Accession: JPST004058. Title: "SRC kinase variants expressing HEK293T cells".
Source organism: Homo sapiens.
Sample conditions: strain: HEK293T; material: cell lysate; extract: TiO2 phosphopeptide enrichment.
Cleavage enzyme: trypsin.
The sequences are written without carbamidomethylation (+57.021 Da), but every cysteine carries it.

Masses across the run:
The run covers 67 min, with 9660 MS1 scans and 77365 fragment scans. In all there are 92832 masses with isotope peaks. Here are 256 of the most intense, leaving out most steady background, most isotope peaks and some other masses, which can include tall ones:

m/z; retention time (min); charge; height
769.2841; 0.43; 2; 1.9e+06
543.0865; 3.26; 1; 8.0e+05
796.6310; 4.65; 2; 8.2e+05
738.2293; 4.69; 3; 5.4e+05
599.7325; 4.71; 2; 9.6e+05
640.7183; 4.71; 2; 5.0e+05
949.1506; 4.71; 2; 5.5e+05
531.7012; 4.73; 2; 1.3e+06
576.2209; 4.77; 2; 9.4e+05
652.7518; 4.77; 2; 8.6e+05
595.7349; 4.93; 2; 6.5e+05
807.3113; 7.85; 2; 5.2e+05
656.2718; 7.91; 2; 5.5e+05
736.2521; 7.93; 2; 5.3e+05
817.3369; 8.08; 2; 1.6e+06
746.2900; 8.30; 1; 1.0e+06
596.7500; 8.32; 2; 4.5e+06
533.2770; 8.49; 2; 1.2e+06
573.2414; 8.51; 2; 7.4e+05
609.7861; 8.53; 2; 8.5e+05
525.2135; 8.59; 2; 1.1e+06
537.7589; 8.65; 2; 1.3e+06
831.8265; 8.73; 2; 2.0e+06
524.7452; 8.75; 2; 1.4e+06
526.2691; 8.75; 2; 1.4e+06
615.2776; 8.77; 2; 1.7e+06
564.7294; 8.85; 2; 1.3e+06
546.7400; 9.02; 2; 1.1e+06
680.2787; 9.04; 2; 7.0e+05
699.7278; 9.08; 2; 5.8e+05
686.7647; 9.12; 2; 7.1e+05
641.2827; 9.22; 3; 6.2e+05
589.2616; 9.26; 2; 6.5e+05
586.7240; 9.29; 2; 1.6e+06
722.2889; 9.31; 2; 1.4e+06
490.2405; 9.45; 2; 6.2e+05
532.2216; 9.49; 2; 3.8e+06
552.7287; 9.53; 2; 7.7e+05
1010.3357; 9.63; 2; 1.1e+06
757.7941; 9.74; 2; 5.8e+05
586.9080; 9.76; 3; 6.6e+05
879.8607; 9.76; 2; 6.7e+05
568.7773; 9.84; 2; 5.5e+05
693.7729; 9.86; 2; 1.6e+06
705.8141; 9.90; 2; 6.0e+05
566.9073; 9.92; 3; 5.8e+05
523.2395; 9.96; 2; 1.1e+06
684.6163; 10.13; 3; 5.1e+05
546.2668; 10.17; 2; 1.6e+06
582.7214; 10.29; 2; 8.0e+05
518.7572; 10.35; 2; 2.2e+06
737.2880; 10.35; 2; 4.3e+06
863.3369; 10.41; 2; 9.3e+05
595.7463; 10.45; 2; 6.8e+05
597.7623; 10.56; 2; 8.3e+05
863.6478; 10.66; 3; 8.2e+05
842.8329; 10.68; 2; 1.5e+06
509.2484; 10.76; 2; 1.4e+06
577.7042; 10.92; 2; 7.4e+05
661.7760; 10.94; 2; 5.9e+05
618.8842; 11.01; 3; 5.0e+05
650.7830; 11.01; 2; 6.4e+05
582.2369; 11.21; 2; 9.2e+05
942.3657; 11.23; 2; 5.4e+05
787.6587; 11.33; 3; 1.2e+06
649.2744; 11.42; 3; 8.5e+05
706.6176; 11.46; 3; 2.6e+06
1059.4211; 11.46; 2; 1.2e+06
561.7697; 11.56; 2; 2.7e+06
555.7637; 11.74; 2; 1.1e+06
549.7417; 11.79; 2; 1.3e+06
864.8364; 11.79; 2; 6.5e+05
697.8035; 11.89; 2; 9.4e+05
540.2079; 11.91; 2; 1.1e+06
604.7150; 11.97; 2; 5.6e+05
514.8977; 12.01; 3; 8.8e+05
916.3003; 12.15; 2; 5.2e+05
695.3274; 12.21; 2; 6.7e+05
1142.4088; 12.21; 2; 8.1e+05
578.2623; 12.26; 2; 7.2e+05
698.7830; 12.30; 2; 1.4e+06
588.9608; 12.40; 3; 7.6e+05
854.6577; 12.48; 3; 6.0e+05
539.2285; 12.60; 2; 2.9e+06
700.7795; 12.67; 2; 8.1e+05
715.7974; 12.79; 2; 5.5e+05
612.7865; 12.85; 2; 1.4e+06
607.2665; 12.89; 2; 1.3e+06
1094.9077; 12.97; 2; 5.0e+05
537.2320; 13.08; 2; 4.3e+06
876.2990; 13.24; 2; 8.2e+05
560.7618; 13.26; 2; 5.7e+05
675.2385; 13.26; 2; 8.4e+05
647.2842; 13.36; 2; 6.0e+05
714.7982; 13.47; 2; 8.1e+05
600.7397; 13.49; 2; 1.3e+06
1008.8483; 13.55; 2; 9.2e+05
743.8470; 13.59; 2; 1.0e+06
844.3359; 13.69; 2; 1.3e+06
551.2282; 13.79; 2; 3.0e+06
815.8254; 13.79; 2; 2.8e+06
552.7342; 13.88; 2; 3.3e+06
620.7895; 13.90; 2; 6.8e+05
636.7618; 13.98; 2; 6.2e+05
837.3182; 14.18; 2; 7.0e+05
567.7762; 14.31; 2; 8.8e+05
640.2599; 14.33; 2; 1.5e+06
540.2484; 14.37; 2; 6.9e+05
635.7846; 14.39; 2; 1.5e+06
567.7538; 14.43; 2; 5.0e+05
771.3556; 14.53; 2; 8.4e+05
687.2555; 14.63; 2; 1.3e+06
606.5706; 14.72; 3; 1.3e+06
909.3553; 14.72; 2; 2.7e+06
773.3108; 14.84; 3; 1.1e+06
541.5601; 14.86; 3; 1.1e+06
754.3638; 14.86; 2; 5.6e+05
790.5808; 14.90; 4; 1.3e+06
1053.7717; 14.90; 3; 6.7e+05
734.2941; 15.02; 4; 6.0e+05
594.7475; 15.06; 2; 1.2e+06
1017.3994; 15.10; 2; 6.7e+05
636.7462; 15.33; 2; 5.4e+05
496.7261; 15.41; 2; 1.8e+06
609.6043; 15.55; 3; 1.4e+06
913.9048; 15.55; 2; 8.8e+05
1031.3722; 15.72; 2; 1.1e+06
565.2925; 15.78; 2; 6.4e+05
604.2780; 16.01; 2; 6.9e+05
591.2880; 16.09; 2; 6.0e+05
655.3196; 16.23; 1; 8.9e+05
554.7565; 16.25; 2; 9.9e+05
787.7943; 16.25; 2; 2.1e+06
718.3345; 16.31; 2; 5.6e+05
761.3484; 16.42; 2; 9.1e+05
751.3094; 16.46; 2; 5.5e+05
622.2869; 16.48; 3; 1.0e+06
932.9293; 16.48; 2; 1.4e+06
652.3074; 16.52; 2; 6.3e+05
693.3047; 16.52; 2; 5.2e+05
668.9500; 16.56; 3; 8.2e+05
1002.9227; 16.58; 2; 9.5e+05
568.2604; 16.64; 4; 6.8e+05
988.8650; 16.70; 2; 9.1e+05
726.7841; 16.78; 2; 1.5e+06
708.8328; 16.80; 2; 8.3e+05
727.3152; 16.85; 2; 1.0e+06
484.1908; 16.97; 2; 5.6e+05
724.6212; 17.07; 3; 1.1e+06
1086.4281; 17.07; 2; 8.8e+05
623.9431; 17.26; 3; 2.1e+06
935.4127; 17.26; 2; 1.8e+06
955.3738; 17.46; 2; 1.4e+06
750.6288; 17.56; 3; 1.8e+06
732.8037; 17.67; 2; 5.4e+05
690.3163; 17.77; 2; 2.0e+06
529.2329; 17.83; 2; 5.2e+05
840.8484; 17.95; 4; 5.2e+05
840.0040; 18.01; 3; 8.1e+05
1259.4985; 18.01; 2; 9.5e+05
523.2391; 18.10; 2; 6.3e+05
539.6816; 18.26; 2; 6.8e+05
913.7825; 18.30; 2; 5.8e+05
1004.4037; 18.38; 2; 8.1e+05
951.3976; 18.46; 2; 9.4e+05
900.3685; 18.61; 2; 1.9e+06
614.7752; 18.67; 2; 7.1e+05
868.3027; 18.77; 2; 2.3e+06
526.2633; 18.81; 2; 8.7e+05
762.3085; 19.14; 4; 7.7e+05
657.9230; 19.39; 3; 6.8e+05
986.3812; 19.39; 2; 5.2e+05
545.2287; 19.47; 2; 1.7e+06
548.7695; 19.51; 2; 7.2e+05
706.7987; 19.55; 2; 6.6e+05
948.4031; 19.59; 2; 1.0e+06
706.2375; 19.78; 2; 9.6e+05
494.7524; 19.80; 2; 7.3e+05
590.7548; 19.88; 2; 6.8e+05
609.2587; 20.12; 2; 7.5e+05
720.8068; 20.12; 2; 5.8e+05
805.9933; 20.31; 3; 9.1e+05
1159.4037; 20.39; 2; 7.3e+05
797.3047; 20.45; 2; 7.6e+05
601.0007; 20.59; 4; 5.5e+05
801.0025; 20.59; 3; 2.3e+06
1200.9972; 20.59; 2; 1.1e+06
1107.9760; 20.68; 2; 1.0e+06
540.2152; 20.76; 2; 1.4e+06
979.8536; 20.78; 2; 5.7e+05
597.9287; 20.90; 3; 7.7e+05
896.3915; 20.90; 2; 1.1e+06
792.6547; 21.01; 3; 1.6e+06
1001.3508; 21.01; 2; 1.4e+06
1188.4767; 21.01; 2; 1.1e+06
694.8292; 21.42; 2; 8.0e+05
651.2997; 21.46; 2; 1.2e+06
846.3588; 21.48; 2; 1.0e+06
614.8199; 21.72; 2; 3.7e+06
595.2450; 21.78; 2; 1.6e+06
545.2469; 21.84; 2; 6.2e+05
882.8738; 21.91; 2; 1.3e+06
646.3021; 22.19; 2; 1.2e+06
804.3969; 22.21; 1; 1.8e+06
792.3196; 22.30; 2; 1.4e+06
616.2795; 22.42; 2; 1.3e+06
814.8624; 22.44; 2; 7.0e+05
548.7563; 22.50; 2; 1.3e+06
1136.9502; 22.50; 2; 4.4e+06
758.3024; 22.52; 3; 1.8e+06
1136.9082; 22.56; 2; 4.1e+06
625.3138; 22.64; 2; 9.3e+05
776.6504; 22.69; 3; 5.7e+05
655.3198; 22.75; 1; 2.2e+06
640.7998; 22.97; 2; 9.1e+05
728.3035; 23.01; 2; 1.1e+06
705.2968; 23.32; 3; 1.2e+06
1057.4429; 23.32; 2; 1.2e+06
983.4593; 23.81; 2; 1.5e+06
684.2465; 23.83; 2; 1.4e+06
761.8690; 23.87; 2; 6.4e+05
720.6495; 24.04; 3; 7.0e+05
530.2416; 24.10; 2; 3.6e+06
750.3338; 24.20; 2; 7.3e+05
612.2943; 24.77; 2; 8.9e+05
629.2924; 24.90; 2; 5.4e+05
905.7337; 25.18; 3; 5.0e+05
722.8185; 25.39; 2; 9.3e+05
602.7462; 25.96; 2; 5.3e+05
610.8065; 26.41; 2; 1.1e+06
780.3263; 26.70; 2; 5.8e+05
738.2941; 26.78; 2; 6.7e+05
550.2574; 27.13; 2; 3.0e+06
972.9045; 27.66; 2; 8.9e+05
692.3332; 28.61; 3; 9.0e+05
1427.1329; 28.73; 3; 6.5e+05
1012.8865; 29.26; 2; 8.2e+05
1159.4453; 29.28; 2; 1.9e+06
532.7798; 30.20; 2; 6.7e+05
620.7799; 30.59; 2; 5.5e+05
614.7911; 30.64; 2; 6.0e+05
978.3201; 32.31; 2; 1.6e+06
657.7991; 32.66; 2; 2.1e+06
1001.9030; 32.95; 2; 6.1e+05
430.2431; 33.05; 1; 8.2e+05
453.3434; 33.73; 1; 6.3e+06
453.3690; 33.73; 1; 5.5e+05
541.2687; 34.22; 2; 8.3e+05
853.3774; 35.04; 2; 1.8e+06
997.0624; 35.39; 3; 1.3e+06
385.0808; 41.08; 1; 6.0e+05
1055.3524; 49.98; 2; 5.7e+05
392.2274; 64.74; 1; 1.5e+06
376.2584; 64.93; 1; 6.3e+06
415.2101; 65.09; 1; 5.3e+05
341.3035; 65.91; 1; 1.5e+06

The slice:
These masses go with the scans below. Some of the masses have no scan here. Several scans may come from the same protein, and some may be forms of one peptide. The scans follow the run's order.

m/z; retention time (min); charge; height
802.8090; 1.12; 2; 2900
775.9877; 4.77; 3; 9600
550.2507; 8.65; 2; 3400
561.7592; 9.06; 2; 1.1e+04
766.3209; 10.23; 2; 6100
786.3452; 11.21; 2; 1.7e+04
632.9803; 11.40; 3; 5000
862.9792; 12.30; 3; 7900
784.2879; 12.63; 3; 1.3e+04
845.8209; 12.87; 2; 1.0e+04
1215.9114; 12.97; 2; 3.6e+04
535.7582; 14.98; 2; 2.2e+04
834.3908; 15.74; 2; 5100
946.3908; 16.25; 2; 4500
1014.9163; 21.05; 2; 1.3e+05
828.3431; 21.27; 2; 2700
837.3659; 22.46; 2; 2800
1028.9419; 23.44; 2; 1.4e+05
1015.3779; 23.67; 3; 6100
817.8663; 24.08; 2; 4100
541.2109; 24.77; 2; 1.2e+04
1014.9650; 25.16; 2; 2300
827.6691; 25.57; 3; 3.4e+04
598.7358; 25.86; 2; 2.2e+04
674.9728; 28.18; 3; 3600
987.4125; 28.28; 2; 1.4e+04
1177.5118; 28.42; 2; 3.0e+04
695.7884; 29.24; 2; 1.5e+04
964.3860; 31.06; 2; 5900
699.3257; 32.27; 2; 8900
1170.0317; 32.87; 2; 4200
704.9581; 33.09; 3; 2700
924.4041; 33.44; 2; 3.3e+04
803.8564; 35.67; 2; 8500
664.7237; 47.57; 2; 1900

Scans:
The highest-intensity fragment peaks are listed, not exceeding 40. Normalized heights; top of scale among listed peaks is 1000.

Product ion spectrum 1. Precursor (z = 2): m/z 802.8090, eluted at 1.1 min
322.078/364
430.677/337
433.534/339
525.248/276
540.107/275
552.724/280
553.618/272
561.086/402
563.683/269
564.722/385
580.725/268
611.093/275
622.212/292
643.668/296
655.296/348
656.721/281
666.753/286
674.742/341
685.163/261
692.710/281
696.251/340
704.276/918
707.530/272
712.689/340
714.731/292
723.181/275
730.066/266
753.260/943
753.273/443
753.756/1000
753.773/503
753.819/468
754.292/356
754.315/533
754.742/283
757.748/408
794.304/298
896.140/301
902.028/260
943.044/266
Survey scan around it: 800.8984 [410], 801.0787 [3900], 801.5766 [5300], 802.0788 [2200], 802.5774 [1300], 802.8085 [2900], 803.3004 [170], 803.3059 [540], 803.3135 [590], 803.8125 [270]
Best hit: DS[Phospho]DRNSSEEGTAEK
Probability correct: 25%
Other candidates: DSDRNS[Phospho]SEEGTAEK - 20%; DSDRNSS[Phospho]EEGTAEK - 15%
From: F-box/LRR-repeat protein 3 (FBXL3, Q9UKT7), if the peptide is right
Assignments (first sequence):
754.315 parent-H3PO4(2+)+i
753.819 parent-H3PO4(2+)
794.304 parent-NH3(2+)
656.721 b12-NH3(2+)
580.725 b11-H3PO4(2+)

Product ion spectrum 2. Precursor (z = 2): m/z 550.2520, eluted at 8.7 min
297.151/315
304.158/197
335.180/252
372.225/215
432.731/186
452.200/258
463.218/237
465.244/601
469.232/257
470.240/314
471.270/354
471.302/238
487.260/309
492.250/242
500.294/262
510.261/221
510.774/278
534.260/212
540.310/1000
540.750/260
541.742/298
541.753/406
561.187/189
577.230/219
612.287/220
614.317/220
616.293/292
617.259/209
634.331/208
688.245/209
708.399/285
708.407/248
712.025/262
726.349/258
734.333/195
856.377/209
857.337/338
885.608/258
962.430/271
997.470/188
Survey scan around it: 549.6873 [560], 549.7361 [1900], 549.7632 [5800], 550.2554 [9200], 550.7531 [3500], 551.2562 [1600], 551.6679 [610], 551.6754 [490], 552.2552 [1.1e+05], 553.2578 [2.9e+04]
Best hit: HSS[Phospho]PAPAQPK
Probability correct: 55%
Other candidates: HS[Phospho]SPAPAQPK - 35%
From: Ubiquitin carboxyl-terminal hydrolase 31 (USP31, Q70CQ4)
Assignments (first sequence):
540.310 y5
541.742 parent-NH3(2+)
962.430 y9
708.407 y7
372.225 y3
432.731 y9-H3PO4(2+)

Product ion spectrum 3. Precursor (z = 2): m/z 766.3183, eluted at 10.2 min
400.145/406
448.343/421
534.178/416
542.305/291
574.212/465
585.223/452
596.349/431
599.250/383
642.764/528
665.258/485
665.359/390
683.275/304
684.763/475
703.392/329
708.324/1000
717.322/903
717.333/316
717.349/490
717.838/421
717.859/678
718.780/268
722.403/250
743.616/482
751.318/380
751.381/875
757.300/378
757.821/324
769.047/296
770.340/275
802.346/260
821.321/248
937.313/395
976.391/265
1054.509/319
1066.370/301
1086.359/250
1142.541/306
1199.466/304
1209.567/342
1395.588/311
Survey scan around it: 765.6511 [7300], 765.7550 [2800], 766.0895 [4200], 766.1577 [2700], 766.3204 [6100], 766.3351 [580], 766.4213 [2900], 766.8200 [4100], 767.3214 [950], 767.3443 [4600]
Best hit: HSSS[Phospho]SSQSSEISTK
Probability correct: 15%
Other candidates: HSS[Phospho]SSSQSSEISTK - 15%; HSSSS[Phospho]SQSSEISTK - 15%; HSSSSS[Phospho]QSSEISTK - 10%
From: Integrin beta-1-binding protein 1 (ITGB1BP1, O14713), if the peptide is right
Assignments (first sequence):
751.381 y7
684.763 b13-NH3(2+)
717.838 parent-H3PO4(2+)+i
534.178 b10-NH3(2+)
937.313 b9-H2O
757.300 parent-H2O(2+)
1209.567 y12-H3PO4
717.333 parent-H3PO4(2+)
683.275 b7-H3PO4

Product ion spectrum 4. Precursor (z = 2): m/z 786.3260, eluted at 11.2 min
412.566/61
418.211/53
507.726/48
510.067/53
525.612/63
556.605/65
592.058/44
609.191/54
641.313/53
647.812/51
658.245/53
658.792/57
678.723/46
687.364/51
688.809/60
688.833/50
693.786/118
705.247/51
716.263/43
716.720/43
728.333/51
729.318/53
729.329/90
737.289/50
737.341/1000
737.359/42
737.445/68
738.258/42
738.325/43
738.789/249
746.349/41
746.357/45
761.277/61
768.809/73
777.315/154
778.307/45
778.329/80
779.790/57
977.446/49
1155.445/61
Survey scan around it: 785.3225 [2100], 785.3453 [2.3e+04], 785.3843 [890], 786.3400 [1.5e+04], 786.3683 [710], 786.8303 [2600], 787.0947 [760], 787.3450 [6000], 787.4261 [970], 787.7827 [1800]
Best hit: NALSSENS[Phospho]RDENR
Probability correct: 45%
Other candidates: NALSS[Phospho]ENSRDENR - 25%; NALS[Phospho]SENSRDENR - 20%
From: a variant or close relative of Oxysterol-binding protein-related protein 3 (OSBPL3, Q9H4L5)
Assignments (first sequence):
737.341 parent-H3PO4(2+)
777.315 parent-H2O(2+)
693.786 y11(2+)
729.318 y12(2+)
418.211 y3

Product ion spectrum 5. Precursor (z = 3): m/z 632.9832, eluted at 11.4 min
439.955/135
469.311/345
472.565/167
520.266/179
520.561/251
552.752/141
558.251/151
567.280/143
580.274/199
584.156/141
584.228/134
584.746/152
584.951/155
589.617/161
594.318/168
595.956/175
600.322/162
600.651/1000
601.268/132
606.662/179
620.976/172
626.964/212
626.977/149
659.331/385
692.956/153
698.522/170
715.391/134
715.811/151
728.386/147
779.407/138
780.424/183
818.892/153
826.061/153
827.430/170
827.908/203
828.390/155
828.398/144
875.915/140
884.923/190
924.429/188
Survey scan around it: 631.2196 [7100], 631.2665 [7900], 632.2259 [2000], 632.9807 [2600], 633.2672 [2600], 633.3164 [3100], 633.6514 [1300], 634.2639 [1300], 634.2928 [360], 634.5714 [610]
Best hit: LEEAHQAEKPQS[Phospho]PPKK
Probability correct: 90%
From: Protein Jumonji (JARID2, Q92833)
Assignments:
659.331 y11(2+)
469.311 y4
827.908 y14(2+)
580.274 b5
600.322 parent-H3PO4(3+)
818.892 y14-H2O(2+)
626.977 parent-H2O(3+)
567.280 b10(2+)
875.915 b15(2+)

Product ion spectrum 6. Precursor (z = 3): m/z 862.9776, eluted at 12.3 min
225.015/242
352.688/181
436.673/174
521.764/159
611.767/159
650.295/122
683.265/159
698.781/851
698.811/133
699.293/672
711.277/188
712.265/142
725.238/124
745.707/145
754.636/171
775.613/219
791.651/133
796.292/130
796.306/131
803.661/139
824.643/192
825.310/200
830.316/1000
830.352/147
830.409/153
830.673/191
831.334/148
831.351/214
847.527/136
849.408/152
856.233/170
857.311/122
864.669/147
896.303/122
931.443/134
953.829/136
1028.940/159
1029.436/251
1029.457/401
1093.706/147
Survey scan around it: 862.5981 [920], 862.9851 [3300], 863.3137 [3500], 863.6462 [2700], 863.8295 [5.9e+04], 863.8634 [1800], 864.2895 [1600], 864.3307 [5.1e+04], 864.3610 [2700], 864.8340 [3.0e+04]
Best hit: not identified

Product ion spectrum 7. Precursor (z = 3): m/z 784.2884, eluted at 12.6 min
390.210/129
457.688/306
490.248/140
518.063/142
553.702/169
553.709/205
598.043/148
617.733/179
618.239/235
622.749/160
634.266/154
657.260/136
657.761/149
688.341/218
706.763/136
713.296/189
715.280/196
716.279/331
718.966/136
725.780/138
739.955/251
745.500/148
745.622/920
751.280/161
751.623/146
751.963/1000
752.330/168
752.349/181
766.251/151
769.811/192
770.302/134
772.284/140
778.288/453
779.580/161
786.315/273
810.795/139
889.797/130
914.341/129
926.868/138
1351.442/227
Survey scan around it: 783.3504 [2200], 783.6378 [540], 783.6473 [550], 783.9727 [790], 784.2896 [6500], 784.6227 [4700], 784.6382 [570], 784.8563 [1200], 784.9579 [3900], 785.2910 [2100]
Best hit: HLDGEEDGSS[Phospho]DQSQAS[Phospho]GTTGGR
Probability correct: 20%
Other candidates: HLDGEEDGSS[Phospho]DQSQASGT[Phospho]TGGR - 20%; HLDGEEDGS[Phospho]SDQSQAS[Phospho]GTTGGR - 15%; HLDGEEDGS[Phospho]SDQSQASGT[Phospho]TGGR - 10%
From: Melanoma-associated antigen D2 (MAGED2, Q9UNF1), if the peptide is right
Assignments (first sequence):
457.688 y9(2+)
786.315 y8
688.341 y8-H3PO4
715.280 y7
769.811 b15-H3PO4(2+)
622.749 y12(2+)
657.761 y13-H3PO4(2+)+i
751.623 parent-H3PO4(3+)
657.260 y13-H3PO4(2+)
390.210 y4

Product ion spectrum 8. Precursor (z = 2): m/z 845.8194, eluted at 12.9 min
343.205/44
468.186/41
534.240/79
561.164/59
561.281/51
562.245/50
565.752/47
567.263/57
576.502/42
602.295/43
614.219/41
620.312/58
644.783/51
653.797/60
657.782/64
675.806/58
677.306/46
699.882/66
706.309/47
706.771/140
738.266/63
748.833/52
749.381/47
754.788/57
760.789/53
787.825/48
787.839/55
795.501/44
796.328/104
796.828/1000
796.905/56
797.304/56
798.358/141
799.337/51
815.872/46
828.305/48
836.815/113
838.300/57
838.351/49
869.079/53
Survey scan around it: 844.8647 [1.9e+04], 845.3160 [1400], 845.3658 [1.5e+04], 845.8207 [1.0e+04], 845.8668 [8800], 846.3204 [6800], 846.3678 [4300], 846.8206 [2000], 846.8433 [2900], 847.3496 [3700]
Best hit: none found

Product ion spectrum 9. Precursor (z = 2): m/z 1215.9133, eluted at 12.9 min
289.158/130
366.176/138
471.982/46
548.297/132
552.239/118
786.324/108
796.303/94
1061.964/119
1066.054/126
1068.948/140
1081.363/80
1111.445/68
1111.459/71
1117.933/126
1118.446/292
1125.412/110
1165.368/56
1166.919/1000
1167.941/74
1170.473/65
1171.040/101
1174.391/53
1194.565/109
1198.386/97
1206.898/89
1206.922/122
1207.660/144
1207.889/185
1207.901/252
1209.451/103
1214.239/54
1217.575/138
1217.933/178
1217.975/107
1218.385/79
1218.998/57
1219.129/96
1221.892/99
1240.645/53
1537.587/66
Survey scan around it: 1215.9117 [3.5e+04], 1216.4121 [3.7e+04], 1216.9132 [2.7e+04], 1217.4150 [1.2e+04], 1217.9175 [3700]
Best hit: HLDGEEDGSS[Phospho]DQS[Phospho]QAS[Phospho]GTTGGR
Probability correct: 20%
Other candidates: HLDGEEDGS[Phospho]SDQS[Phospho]QAS[Phospho]GTTGGR - 10%; HLDGEEDGSS[Phospho]DQS[Phospho]QASGTT[Phospho]GGR - 10%; HLDGEEDGSS[Phospho]DQSQAS[Phospho]GTT[Phospho]GGR - 10%
From: Melanoma-associated antigen D2 (MAGED2, Q9UNF1), if the peptide is right
Assignments (first sequence):
1166.919 parent-H3PO4(2+)
366.176 b3
289.158 y3
552.239 b5
786.324 y8
1209.451 y11
796.303 b7
1206.898 parent-H2O(2+)
1081.363 y10
1111.459 y11-H3PO4

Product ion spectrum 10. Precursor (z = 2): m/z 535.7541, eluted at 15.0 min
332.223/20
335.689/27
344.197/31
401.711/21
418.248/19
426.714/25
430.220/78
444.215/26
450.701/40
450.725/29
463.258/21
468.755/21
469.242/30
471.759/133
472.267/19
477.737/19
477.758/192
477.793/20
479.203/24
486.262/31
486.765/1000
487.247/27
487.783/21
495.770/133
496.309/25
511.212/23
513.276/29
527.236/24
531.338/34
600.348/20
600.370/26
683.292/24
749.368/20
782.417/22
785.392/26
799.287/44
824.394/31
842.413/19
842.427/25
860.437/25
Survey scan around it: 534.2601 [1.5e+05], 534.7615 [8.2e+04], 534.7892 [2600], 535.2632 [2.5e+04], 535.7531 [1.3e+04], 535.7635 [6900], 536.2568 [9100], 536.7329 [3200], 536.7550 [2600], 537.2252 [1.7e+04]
Best hit: NDPPSRDNR
Probability correct: 25%
From: Kinesin-like protein KIF2A (KIF2A, O00139), if the peptide is right
Assignments:
824.394 y7-NH3
527.236 parent-NH3(2+)
511.212 b5

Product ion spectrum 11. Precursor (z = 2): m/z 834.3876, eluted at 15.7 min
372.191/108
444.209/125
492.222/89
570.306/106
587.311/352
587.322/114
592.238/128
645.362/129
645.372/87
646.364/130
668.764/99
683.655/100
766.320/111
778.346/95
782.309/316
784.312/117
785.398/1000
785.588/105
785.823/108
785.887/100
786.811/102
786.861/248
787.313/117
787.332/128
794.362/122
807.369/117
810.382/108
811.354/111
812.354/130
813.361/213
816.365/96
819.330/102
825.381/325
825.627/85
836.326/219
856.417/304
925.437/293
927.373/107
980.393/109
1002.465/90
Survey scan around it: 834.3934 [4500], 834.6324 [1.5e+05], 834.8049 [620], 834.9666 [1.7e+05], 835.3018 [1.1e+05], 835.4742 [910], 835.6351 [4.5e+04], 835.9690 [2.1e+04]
Best hit: LRESTPGDS[Phospho]PSTVNK
Probability correct: 85%
From: Ubiquitin-associated protein 2 (UBAP2, Q5T6F2)
Assignments:
785.398 parent-H3PO4(2+)
587.311 b5
825.381 parent-H2O(2+)
856.417 b8
925.437 b9-H3PO4
812.354 y7
645.362 y6
927.373 y8

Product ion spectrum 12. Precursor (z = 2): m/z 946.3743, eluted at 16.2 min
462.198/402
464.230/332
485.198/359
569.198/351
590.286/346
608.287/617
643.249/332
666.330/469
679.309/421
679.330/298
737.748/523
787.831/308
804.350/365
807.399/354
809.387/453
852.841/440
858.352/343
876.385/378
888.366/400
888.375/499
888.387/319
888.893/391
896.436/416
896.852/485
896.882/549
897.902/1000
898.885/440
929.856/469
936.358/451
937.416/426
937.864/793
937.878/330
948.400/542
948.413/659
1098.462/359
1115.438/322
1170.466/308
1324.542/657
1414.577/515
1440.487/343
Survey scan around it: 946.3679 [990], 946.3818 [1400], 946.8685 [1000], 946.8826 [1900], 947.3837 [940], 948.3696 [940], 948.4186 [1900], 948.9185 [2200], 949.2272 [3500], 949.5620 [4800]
Best hit: ADTS[Phospho]LNNCEGAAGSTSEK
Probability correct: 70%
Other candidates: ADT[Phospho]SLNNCEGAAGSTSEK - 20%
From: AN1-type zinc finger protein 5 (ZFAND5, O76080)
Assignments (first sequence):
937.864 parent-NH3(2+)
1324.542 y13
608.287 y6
804.350 y16-H3PO4(2+)
807.399 y9
590.286 y6-H2O
858.352 b8-H3PO4
464.230 y4
1115.438 b11-H3PO4
679.330 y7

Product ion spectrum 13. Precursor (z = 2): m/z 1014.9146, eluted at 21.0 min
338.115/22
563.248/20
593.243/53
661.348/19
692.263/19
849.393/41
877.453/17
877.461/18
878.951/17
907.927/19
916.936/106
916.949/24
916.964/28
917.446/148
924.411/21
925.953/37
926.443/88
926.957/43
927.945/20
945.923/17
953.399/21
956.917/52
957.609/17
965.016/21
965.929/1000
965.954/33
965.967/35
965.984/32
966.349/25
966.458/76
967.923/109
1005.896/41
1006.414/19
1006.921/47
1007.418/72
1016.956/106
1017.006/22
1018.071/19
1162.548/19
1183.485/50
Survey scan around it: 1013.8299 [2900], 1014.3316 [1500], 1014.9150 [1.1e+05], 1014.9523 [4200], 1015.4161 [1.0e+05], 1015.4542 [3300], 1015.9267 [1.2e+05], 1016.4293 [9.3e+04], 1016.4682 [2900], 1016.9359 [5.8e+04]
Best hit: T[Phospho]RS[Phospho]RS[Phospho]PESQVIGENTK
Probability correct: 15%
Other candidates: TRS[Phospho]RS[Phospho]PES[Phospho]QVIGENTK - 15%; T[Phospho]RSRS[Phospho]PES[Phospho]QVIGENTK - 10%; T[Phospho]RS[Phospho]RSPES[Phospho]QVIGENTK - 5%
From: Isoform 2 of Zinc finger Ran-binding domain-containing protein 2 (ZRANB2, O95218-2), if the peptide is right
Assignments (first sequence):
965.929 parent-H3PO4(2+)
1005.896 parent-H2O(2+)
924.411 y15(2+)
563.248 b4-H3PO4
661.348 y6
1006.414 parent-NH3(2+)

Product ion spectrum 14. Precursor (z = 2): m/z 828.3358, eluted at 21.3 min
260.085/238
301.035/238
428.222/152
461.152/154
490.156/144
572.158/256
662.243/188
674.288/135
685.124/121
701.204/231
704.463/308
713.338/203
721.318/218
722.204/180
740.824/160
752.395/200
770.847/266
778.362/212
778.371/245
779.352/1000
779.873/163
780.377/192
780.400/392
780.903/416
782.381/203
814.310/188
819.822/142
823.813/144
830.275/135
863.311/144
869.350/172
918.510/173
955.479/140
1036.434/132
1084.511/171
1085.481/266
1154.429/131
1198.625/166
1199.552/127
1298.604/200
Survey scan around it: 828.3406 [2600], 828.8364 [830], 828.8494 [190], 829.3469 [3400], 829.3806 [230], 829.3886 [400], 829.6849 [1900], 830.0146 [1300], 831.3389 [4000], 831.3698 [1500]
Best hit: DDEEKPKIEDVGS[Phospho]D
Probability correct: 30%
From: Heat shock protein HSP 90-beta (HSP90AB1, P08238) (or a close relative), if the peptide is right
Assignments:
779.352 parent-H3PO4(2+)
572.158 y5
260.085 y3-H3PO4
701.204 y6
1298.604 b11
1084.511 b9
819.822 parent-NH3(2+)
955.479 b8
1199.552 b10

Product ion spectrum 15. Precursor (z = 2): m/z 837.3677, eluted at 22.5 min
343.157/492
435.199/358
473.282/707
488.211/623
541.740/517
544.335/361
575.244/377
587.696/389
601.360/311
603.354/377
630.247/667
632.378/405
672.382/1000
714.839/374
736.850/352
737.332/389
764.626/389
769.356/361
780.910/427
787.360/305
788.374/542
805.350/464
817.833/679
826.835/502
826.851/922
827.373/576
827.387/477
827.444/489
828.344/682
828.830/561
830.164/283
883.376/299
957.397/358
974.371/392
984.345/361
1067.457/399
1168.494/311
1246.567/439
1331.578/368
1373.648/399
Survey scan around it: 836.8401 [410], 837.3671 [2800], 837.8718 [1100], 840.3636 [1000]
Best hit: EAAAYS[Phospho]SGGGAAGAGLAGR
Probability correct: 45%
Other candidates: EAAAYSS[Phospho]GGGAAGAGLAGR - 40%
From: Transcription factor GATA-4 (GATA4, P43694)
Assignments (first sequence):
672.382 y8
473.282 y5
488.211 b5-H2O
788.374 parent-H3PO4(2+)
343.157 b4
737.332 y17(2+)
575.244 b6-H3PO4
1331.578 y15
984.345 b11-H2O
1168.494 y14

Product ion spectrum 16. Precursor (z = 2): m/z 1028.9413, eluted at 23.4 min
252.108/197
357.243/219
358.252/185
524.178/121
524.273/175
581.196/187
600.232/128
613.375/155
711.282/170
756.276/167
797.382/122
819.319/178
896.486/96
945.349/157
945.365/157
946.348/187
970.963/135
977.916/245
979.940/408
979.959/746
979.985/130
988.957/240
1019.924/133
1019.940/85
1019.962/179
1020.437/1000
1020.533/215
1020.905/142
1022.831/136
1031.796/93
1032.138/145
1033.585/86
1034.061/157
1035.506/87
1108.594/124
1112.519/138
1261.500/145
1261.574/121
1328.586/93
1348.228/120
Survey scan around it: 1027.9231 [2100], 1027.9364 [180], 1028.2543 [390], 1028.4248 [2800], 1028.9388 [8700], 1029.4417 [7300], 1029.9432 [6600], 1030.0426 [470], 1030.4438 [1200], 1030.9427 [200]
Best hit: NHSDSSTSESEVSSVS[Phospho]PLK
Probability correct: 70%
Other candidates: NHSDSSTSESEVSS[Phospho]VSPLK - 10%; NHSDSSTSESEVS[Phospho]SVSPLK - 5%
From: Serine/threonine-protein phosphatase 4 regulatory subunit 2 (PPP4R2, Q9NY27)
Assignments (first sequence):
979.959 parent-H3PO4(2+)
357.243 y3
252.108 b2
946.348 b9+i
945.349 b9
1112.519 y10
797.382 y7
524.178 b5-NH3
1328.586 y12
1019.940 parent-H2O(2+)

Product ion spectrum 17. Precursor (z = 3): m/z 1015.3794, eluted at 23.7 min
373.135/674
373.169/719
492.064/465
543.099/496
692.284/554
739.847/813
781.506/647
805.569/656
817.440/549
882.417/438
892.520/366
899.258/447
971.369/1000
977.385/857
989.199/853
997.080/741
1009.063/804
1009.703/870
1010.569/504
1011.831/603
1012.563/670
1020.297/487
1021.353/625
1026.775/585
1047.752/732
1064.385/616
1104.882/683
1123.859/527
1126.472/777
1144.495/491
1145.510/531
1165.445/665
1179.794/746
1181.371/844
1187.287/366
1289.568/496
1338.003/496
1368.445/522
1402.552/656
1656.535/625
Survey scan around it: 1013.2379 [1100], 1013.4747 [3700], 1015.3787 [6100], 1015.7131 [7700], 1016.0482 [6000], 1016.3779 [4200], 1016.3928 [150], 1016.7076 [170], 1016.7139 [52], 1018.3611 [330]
Best hit: NEETSEES[Phospho]QEDEKQDT[Phospho]WEQQQMR
Probability correct: 25%
Other candidates: NEETS[Phospho]EESQEDEKQDT[Phospho]WEQQQMR - 20%; NEET[Phospho]SEESQEDEKQDT[Phospho]WEQQQMR - 5%
From: Intron Large complex component GCFC2 (GCFC2, P16383), if the peptide is right
Assignments (first sequence):
1009.703 parent-NH3(3+)
1104.882 b17-NH3(2+)
373.135 b3
1064.385 b17-H3PO4(2+)
1011.831 b16-NH3(2+)

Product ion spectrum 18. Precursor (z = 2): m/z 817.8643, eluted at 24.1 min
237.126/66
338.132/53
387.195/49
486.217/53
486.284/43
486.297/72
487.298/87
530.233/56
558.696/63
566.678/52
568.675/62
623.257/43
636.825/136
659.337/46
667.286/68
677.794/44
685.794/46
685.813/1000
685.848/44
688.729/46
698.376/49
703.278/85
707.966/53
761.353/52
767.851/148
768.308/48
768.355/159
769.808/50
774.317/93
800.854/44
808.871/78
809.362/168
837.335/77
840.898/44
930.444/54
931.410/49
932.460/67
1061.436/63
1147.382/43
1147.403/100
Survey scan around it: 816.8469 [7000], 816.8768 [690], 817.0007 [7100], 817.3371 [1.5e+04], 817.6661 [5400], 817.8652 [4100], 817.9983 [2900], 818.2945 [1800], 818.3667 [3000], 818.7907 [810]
Best hit: YTPSQQGVAFNS[Phospho]GAK
Probability correct: 60%
From: SNW domain-containing protein 1 (SNW1, Q13573), if the peptide is right
Assignments:
685.813 y13(2+)
809.362 parent-NH3(2+)
636.825 y13-H3PO4(2+)
774.317 y7
703.278 y6
808.871 parent-H2O(2+)
932.460 b9
237.126 a2

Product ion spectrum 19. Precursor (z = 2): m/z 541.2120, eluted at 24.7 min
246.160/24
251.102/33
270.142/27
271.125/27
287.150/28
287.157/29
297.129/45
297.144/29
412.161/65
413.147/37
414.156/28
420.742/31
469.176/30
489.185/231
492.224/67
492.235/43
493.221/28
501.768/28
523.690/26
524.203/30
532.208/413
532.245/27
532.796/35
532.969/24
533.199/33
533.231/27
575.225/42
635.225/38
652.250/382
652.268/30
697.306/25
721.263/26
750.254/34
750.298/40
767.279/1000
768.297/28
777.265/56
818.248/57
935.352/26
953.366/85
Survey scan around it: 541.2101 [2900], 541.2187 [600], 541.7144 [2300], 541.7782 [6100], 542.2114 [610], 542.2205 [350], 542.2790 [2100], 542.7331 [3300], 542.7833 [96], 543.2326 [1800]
Best hit: QWDYY[Phospho]AR
Probability correct: 99%
From: Pre-mRNA 3'-end-processing factor FIP1 (FIP1L1, Q6UN15)
Assignments:
767.279 y5
532.208 parent-H2O(2+)
652.250 y4
489.185 y3
953.366 y6
492.224 parent-H3PO4(2+)
412.161 b3-H2O
818.248 b5-H2O
297.129 b2-H2O
575.225 b4-H2O
635.225 y4-NH3
413.147 b3-NH3
750.254 y5-NH3
287.150 a2
935.352 y6-H2O
246.160 y2

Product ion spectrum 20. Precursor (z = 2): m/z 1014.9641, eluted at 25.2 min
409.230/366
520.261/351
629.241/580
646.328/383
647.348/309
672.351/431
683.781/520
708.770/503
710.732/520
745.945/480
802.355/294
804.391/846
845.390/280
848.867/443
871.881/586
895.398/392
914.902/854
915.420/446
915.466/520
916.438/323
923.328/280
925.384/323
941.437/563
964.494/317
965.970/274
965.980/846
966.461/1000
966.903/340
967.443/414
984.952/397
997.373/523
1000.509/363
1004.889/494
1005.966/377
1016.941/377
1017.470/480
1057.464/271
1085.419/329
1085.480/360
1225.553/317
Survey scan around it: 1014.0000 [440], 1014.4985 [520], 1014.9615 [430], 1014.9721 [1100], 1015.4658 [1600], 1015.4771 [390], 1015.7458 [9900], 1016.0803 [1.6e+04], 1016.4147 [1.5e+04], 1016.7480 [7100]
Best hit: LSPQGYASPVSQS[Phospho]PQTSSK
Probability correct: 70%
Other candidates: LSPQGYASPVS[Phospho]QSPQTSSK - 20%
From: Transcription factor GATA-4 (GATA4, P43694)
Assignments (first sequence):
914.902 y17(2+)
804.391 b8
965.980 parent-H3PO4(2+)
646.328 b6
1005.966 parent-H2O(2+)
1000.509 b10
925.384 y8-NH3
1225.553 y11
647.348 y6
802.355 y15(2+)

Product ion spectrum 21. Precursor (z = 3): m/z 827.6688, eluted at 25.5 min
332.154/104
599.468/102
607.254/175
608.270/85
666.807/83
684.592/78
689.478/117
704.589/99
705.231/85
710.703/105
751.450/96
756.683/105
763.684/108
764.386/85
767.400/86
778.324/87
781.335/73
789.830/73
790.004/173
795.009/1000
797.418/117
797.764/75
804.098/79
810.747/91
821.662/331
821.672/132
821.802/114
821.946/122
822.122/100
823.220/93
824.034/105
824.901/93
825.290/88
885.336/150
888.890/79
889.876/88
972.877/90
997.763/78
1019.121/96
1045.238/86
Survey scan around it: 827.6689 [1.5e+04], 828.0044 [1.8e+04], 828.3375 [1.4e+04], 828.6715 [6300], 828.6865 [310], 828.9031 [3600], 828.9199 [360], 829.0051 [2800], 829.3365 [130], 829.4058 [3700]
Best hit: ERDHS[Phospho]PTPS[Phospho]VFNSDEERYR
Probability correct: 25%
Other candidates: ERDHS[Phospho]PTPSVFNSDEERY[Phospho]R - 15%; ERDHS[Phospho]PT[Phospho]PSVFNSDEERYR - 10%; ERDHS[Phospho]PTPSVFNS[Phospho]DEERYR - 10%
From: Pre-mRNA 3'-end-processing factor FIP1 (FIP1L1, Q6UN15), if the peptide is right
Assignments (first sequence):
795.009 parent-H3PO4(3+)
821.662 parent-H2O(3+)
607.254 b5-H3PO4
885.336 b7-H2O
608.270 y9(2+)
705.231 b5
888.890 y14(2+)
789.830 y12(2+)
781.335 y12-NH3(2+)

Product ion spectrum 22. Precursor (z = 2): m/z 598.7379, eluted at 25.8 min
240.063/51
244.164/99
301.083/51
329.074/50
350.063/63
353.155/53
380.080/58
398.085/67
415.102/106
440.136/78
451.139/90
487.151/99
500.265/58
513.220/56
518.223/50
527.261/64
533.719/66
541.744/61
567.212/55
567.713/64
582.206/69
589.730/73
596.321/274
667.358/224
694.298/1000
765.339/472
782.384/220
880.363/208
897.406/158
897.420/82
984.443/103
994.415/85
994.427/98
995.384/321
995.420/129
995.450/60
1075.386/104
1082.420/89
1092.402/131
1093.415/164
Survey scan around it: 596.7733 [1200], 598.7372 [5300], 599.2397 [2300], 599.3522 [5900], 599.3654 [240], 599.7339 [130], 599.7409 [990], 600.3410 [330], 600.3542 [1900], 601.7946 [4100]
Best hit: NSDDAPWS[Phospho]PK
Probability correct: 99%
From: Histone lysine demethylase PHF8 (PHF8, Q9UPP1)
Assignments:
694.298 y5
765.339 y6
995.384 y8
596.321 y5-H3PO4
667.358 y6-H3PO4
782.384 y7-H3PO4
880.363 y7
897.406 y8-H3PO4
415.102 b4-NH3
984.443 y9-H3PO4
244.164 y2
451.139 int(PWS[Phospho])
1082.420 y9
589.730 parent-H2O(2+)
582.206 b6-H2O

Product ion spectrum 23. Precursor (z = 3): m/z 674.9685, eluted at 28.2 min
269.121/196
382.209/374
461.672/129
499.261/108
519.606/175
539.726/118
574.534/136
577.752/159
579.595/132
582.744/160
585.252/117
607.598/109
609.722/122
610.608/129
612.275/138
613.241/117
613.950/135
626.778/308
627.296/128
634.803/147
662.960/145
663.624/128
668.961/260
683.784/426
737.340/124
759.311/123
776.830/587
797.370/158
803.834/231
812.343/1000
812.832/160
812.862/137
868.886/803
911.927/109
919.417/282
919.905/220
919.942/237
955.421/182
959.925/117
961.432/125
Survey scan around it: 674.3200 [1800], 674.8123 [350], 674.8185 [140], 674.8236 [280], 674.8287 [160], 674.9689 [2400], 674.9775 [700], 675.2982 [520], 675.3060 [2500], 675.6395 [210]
Best hit: NATLAWDSSHSSIQNS[Phospho]PK
Probability correct: 75%
Other candidates: NATLAWDSSHSS[Phospho]IQNSPK - 5%
From: ATP-binding cassette sub-family C member 5 (ABCC5, O15440), if the peptide is right
Assignments (first sequence):
812.343 y14(2+)
868.886 y15(2+)
776.830 y13(2+)
683.784 y12(2+)
382.209 b4-H2O
919.417 y16(2+)
668.961 parent-H2O(3+)
803.834 y14-NH3(2+)
269.121 b3-H2O
582.744 y10(2+)
634.803 y12-H3PO4(2+)
579.595 y15(3+)

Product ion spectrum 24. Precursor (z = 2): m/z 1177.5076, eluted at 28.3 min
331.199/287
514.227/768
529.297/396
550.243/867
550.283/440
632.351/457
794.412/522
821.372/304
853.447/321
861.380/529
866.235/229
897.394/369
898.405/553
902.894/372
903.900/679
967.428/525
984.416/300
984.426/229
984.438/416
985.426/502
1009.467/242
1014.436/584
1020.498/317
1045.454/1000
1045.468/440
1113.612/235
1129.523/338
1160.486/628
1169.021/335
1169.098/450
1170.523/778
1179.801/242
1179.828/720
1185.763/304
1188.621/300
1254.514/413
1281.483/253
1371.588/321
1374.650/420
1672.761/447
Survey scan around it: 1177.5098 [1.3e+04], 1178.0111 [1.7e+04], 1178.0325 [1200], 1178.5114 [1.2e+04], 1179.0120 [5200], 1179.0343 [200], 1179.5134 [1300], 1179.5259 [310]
Best hit: YTPTSPSYSPSSPEY[Phospho]TPTSPK
Probability correct: 50%
Other candidates: YTPTSPSYSPSSPEYT[Phospho]PTSPK - 15%; YTPTSPSYSPSS[Phospho]PEYTPTSPK - 15%; YTPTSPSYSPS[Phospho]SPEYTPTSPK - 5%
From: DNA-directed RNA polymerase II subunit RPB1 (POLR2A, P24928)
Assignments (first sequence):
1045.454 y19(2+)
550.243 b5
529.297 y5
902.894 y16(2+)
897.394 b8
984.416 y8-H2O
331.199 y3
984.426 b9

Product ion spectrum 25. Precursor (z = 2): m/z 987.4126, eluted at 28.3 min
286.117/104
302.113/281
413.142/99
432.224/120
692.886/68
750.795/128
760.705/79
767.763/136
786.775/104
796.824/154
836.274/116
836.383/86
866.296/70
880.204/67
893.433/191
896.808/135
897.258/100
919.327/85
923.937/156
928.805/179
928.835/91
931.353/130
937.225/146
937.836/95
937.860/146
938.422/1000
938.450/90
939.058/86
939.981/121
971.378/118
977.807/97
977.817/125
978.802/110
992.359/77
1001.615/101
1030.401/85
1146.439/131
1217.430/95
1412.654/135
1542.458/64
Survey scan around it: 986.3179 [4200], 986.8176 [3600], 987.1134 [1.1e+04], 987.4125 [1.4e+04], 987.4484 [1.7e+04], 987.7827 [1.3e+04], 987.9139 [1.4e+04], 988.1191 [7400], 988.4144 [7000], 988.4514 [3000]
Best hit: unidentified

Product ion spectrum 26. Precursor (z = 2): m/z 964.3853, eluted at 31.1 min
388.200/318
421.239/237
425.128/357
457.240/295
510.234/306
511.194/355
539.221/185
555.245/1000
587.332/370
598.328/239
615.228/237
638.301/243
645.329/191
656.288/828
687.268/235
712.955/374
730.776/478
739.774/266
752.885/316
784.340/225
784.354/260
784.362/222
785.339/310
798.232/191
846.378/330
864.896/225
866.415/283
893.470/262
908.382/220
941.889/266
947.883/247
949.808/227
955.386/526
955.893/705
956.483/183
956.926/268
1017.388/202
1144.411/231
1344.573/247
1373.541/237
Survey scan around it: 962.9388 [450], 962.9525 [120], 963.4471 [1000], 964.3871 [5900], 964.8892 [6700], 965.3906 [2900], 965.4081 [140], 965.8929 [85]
Best hit: NPDDITQEEY[Phospho]GEFYK
Probability correct: 75%
Other candidates: NPDDITQEEYGEFY[Phospho]K - 10%
From: Heat shock protein HSP 90-beta (HSP90AB1, P08238)
Assignments (first sequence):
555.245 b5
656.288 b6
955.893 parent-H2O(2+)+i
955.386 parent-H2O(2+)
425.128 b4-NH3
457.240 y3
784.354 b7
1373.541 y10
687.268 y10(2+)
1144.411 y8

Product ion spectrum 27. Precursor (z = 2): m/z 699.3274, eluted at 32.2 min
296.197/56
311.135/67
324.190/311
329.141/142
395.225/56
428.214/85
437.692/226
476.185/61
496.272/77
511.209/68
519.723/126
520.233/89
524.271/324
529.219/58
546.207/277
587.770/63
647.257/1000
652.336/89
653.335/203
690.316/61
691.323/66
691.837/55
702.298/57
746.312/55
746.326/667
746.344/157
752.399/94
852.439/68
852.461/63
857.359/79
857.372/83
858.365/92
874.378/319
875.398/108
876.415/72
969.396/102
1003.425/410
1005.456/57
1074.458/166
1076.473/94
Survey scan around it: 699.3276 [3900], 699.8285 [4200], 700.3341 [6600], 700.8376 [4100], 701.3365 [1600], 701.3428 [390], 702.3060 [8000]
Best hit: [Gln->pyro-Glu]-QLVAEQVTY[Phospho]QR
Probability correct: 99%
From: DNA replication licensing factor MCM2 (MCM2, P49736)
Assignments:
647.257 y4
746.326 y5
1003.425 y7
524.271 b5
874.378 y6
324.190 b3
546.207 y3
437.692 y6(2+)
1074.458 y8
652.336 b6
428.214 int(VAEQ)
857.359 y6-NH3
496.272 a5
852.439 b8
690.316 parent-H2O(2+)
529.219 y8-NH3(2+)
296.197 a3
395.225 b4

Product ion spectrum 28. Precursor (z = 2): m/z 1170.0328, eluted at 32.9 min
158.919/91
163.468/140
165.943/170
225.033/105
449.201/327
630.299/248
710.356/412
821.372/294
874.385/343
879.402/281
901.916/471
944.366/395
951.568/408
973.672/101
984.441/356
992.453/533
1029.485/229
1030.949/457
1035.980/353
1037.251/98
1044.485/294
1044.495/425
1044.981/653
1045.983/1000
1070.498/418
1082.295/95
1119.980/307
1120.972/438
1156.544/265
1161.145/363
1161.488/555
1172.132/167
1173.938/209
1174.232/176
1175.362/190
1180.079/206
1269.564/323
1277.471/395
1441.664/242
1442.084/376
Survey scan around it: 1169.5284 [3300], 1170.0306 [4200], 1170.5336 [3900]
Best hit: YSPTSPTYSPTSPVY[Phospho]TPTSPK with an M+1 precursor
Probability correct: 40%
Other candidates: YSPTSPTYSPTSPVYTPTS[Phospho]PK with an M+1 precursor - 15%; YSPTSPTYSPTSPVYT[Phospho]PTSPK with an M+1 precursor - 15%
From: DNA-directed RNA polymerase II subunit RPB1 (POLR2A, P24928), if the peptide is right
Assignments (first sequence):
1044.981 y19(2+)+i
901.916 y16(2+)
984.441 b9
1035.980 y19-NH3(2+)
449.201 b4
1269.564 b12
1044.485 y19(2+)
879.402 b8-H2O
1156.544 y10
1441.664 y13

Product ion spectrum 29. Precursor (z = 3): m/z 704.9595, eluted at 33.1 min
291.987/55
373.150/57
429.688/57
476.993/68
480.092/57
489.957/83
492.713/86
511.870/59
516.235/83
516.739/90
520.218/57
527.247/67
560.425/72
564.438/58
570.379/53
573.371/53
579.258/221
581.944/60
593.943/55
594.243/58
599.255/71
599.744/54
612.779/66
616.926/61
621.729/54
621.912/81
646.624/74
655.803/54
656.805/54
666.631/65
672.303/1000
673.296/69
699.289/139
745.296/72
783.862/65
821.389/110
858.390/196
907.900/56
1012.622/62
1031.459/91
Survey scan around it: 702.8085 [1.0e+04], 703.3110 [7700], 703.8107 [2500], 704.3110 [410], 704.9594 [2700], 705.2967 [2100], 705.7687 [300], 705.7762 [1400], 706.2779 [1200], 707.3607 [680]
Best hit: AEDKDEGIGS[Phospho]PDIWEDEK
Probability correct: 90%
From: Transcription factor AP-4 (TFAP4, Q01664)
Assignments:
672.303 parent-H3PO4(3+)
579.258 y10-H3PO4(2+)
858.390 b8
699.289 parent-NH3(3+)
1031.459 y8
516.739 y8(2+)+i
492.713 b10-H3PO4(2+)
516.235 y8(2+)
745.296 b7
373.150 b7(2+)
429.688 b8(2+)
520.218 y4
907.900 y16-H3PO4(2+)
599.744 y9(2+)

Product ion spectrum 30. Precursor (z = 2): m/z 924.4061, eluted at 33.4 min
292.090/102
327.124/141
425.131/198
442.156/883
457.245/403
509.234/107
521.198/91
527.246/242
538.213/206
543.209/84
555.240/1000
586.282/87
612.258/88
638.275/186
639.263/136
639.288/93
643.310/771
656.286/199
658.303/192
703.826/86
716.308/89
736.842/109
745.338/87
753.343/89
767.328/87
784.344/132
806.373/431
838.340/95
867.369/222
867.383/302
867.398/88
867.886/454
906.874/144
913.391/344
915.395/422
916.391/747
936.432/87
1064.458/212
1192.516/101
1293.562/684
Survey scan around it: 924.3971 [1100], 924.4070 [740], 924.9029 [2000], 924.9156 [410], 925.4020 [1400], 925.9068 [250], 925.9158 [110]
Best hit: NPDDITQEEYGEFYK
Probability correct: 99%
From: Heat shock protein HSP 90-beta (HSP90AB1, P08238)
Assignments:
555.240 b5
442.156 b4
643.310 y5
1293.562 y10
867.886 y14(2+)+i
806.373 y6
915.395 parent-H2O(2+)
457.245 y3
913.391 b8
867.383 y14(2+)
527.246 a5
1064.458 y8
538.213 b5-NH3
656.286 b6
425.131 b4-NH3
638.275 b6-H2O
327.124 b3
639.263 b6-NH3
784.344 b7
1192.516 y9
767.328 b7-NH3
586.282 y4
703.826 y11(2+)

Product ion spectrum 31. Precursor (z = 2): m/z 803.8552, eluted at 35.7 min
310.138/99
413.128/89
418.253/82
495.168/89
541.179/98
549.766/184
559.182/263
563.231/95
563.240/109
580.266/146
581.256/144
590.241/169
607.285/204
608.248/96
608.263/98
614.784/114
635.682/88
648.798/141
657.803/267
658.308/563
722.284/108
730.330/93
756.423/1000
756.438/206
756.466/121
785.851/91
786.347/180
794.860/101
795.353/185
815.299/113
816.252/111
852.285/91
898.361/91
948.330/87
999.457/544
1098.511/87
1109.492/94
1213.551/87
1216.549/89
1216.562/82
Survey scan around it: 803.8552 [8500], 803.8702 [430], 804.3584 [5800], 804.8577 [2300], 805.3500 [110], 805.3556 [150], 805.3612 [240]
Best hit: EYTDVY[Phospho]PEIIER
Probability correct: 99%
From: Melanoma-associated antigen D2 (MAGED2, Q9UNF1) (or a close relative)
Assignments:
756.423 y6
999.457 y7
657.803 y10(2+)
559.182 int(TDVY[Phospho])
607.285 y9(2+)
795.353 parent-NH3(2+)
549.766 y8(2+)
590.241 b5-H2O
580.266 a5
648.798 y10-H2O(2+)
794.860 parent-H2O(2+)
608.263 b5
730.330 y11-H2O(2+)
948.330 b7
1098.511 y8
1213.551 y9

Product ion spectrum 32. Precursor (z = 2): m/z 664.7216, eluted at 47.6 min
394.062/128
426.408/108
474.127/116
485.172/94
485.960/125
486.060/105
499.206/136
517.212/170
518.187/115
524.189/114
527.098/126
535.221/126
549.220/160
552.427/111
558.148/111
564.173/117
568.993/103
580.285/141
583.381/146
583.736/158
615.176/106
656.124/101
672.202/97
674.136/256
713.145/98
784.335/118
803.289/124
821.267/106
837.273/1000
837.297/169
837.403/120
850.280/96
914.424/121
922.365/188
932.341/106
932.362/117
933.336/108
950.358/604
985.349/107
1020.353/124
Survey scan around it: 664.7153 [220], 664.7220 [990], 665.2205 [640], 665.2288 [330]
Best hit: S[Phospho]DEDM[Oxidation]GFGLFD
Probability correct: 80%
From: Putative ribosomal protein uL10-like (RPLP0P6, Q8NHW5) (or a close relative), if the peptide is right
Assignments:
837.273 b8-H3PO4
950.358 b9-H3PO4
674.136 b5
580.285 y5-H2O
394.062 b3-H2O
527.098 b4
784.335 y7-H2O
656.124 b5-H2O
713.145 b6-H2O

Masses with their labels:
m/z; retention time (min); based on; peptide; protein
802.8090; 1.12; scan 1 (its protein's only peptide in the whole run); DS[Phospho]DRNSSEEGTAEK (only a guess); FBXL3, if the peptide is right (rests on one peptide)
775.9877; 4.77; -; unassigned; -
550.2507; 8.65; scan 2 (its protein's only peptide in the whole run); HSS[Phospho]PAPAQPK (site uncertain); USP31 (rests on one peptide)
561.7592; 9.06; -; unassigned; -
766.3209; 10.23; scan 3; HSSS[Phospho]SSQSSEISTK (only a guess); ITGB1BP1, if the peptide is right
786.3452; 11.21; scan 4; NALSSENS[Phospho]RDENR (site uncertain); a variant or close relative of OSBPL3
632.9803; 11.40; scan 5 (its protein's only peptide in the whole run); LEEAHQAEKPQS[Phospho]PPKK; JARID2 (rests on one peptide)
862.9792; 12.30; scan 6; unassigned; -
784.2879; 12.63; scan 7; HLDGEEDGSS[Phospho]DQSQAS[Phospho]GTTGGR (only a guess); MAGED2, if the peptide is right
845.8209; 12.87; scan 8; unassigned; -
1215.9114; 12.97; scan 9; HLDGEEDGSS[Phospho]DQS[Phospho]QAS[Phospho]GTTGGR (only a guess); MAGED2, if the peptide is right
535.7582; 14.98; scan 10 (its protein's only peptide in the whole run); NDPPSRDNR (only a guess); KIF2A, if the peptide is right (rests on one peptide)
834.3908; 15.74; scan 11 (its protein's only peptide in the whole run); LRESTPGDS[Phospho]PSTVNK; UBAP2 (rests on one peptide)
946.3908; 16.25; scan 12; ADTS[Phospho]LNNCEGAAGSTSEK (site uncertain); ZFAND5
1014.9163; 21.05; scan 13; T[Phospho]RS[Phospho]RS[Phospho]PESQVIGENTK (only a guess); ZRANB2, if the peptide is right
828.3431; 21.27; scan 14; DDEEKPKIEDVGS[Phospho]D (only a guess); HSP90AB1 (or a close relative), if the peptide is right
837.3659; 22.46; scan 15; EAAAYS[Phospho]SGGGAAGAGLAGR (site uncertain); GATA4
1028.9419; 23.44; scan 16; NHSDSSTSESEVSSVS[Phospho]PLK (site uncertain); PPP4R2
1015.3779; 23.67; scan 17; NEETSEES[Phospho]QEDEKQDT[Phospho]WEQQQMR (only a guess); GCFC2, if the peptide is right
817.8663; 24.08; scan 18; YTPSQQGVAFNS[Phospho]GAK (uncertain); SNW1, if the peptide is right
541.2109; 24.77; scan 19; QWDYY[Phospho]AR; FIP1L1
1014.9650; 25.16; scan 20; LSPQGYASPVSQS[Phospho]PQTSSK (site uncertain); GATA4
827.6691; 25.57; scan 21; ERDHS[Phospho]PTPS[Phospho]VFNSDEERYR (only a guess); FIP1L1, if the peptide is right
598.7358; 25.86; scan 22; NSDDAPWS[Phospho]PK; PHF8
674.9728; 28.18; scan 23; NATLAWDSSHSSIQNS[Phospho]PK (uncertain); ABCC5, if the peptide is right
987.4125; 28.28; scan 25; unassigned; -
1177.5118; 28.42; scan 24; YTPTSPSYSPSSPEY[Phospho]TPTSPK (site uncertain); POLR2A
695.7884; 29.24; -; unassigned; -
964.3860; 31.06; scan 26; NPDDITQEEY[Phospho]GEFYK (site uncertain); HSP90AB1
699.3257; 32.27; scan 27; [Gln->pyro-Glu]-QLVAEQVTY[Phospho]QR; MCM2
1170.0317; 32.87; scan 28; YSPTSPTYSPTSPVY[Phospho]TPTSPK with an M+1 precursor (only a guess); POLR2A, if the peptide is right
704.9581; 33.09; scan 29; AEDKDEGIGS[Phospho]PDIWEDEK; TFAP4
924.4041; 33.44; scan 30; NPDDITQEEYGEFYK; HSP90AB1
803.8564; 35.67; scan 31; EYTDVY[Phospho]PEIIER; MAGED2 (or a close relative)
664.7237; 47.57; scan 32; S[Phospho]DEDM[Oxidation]GFGLFD (uncertain); RPLP0P6 (or a close relative), if the peptide is right

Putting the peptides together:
- Scans 15 and 20: 2 peptides of Transcription factor GATA-4 (GATA4, P43694). These scans cover residues 128-146 and 405-423 of its 442 residues.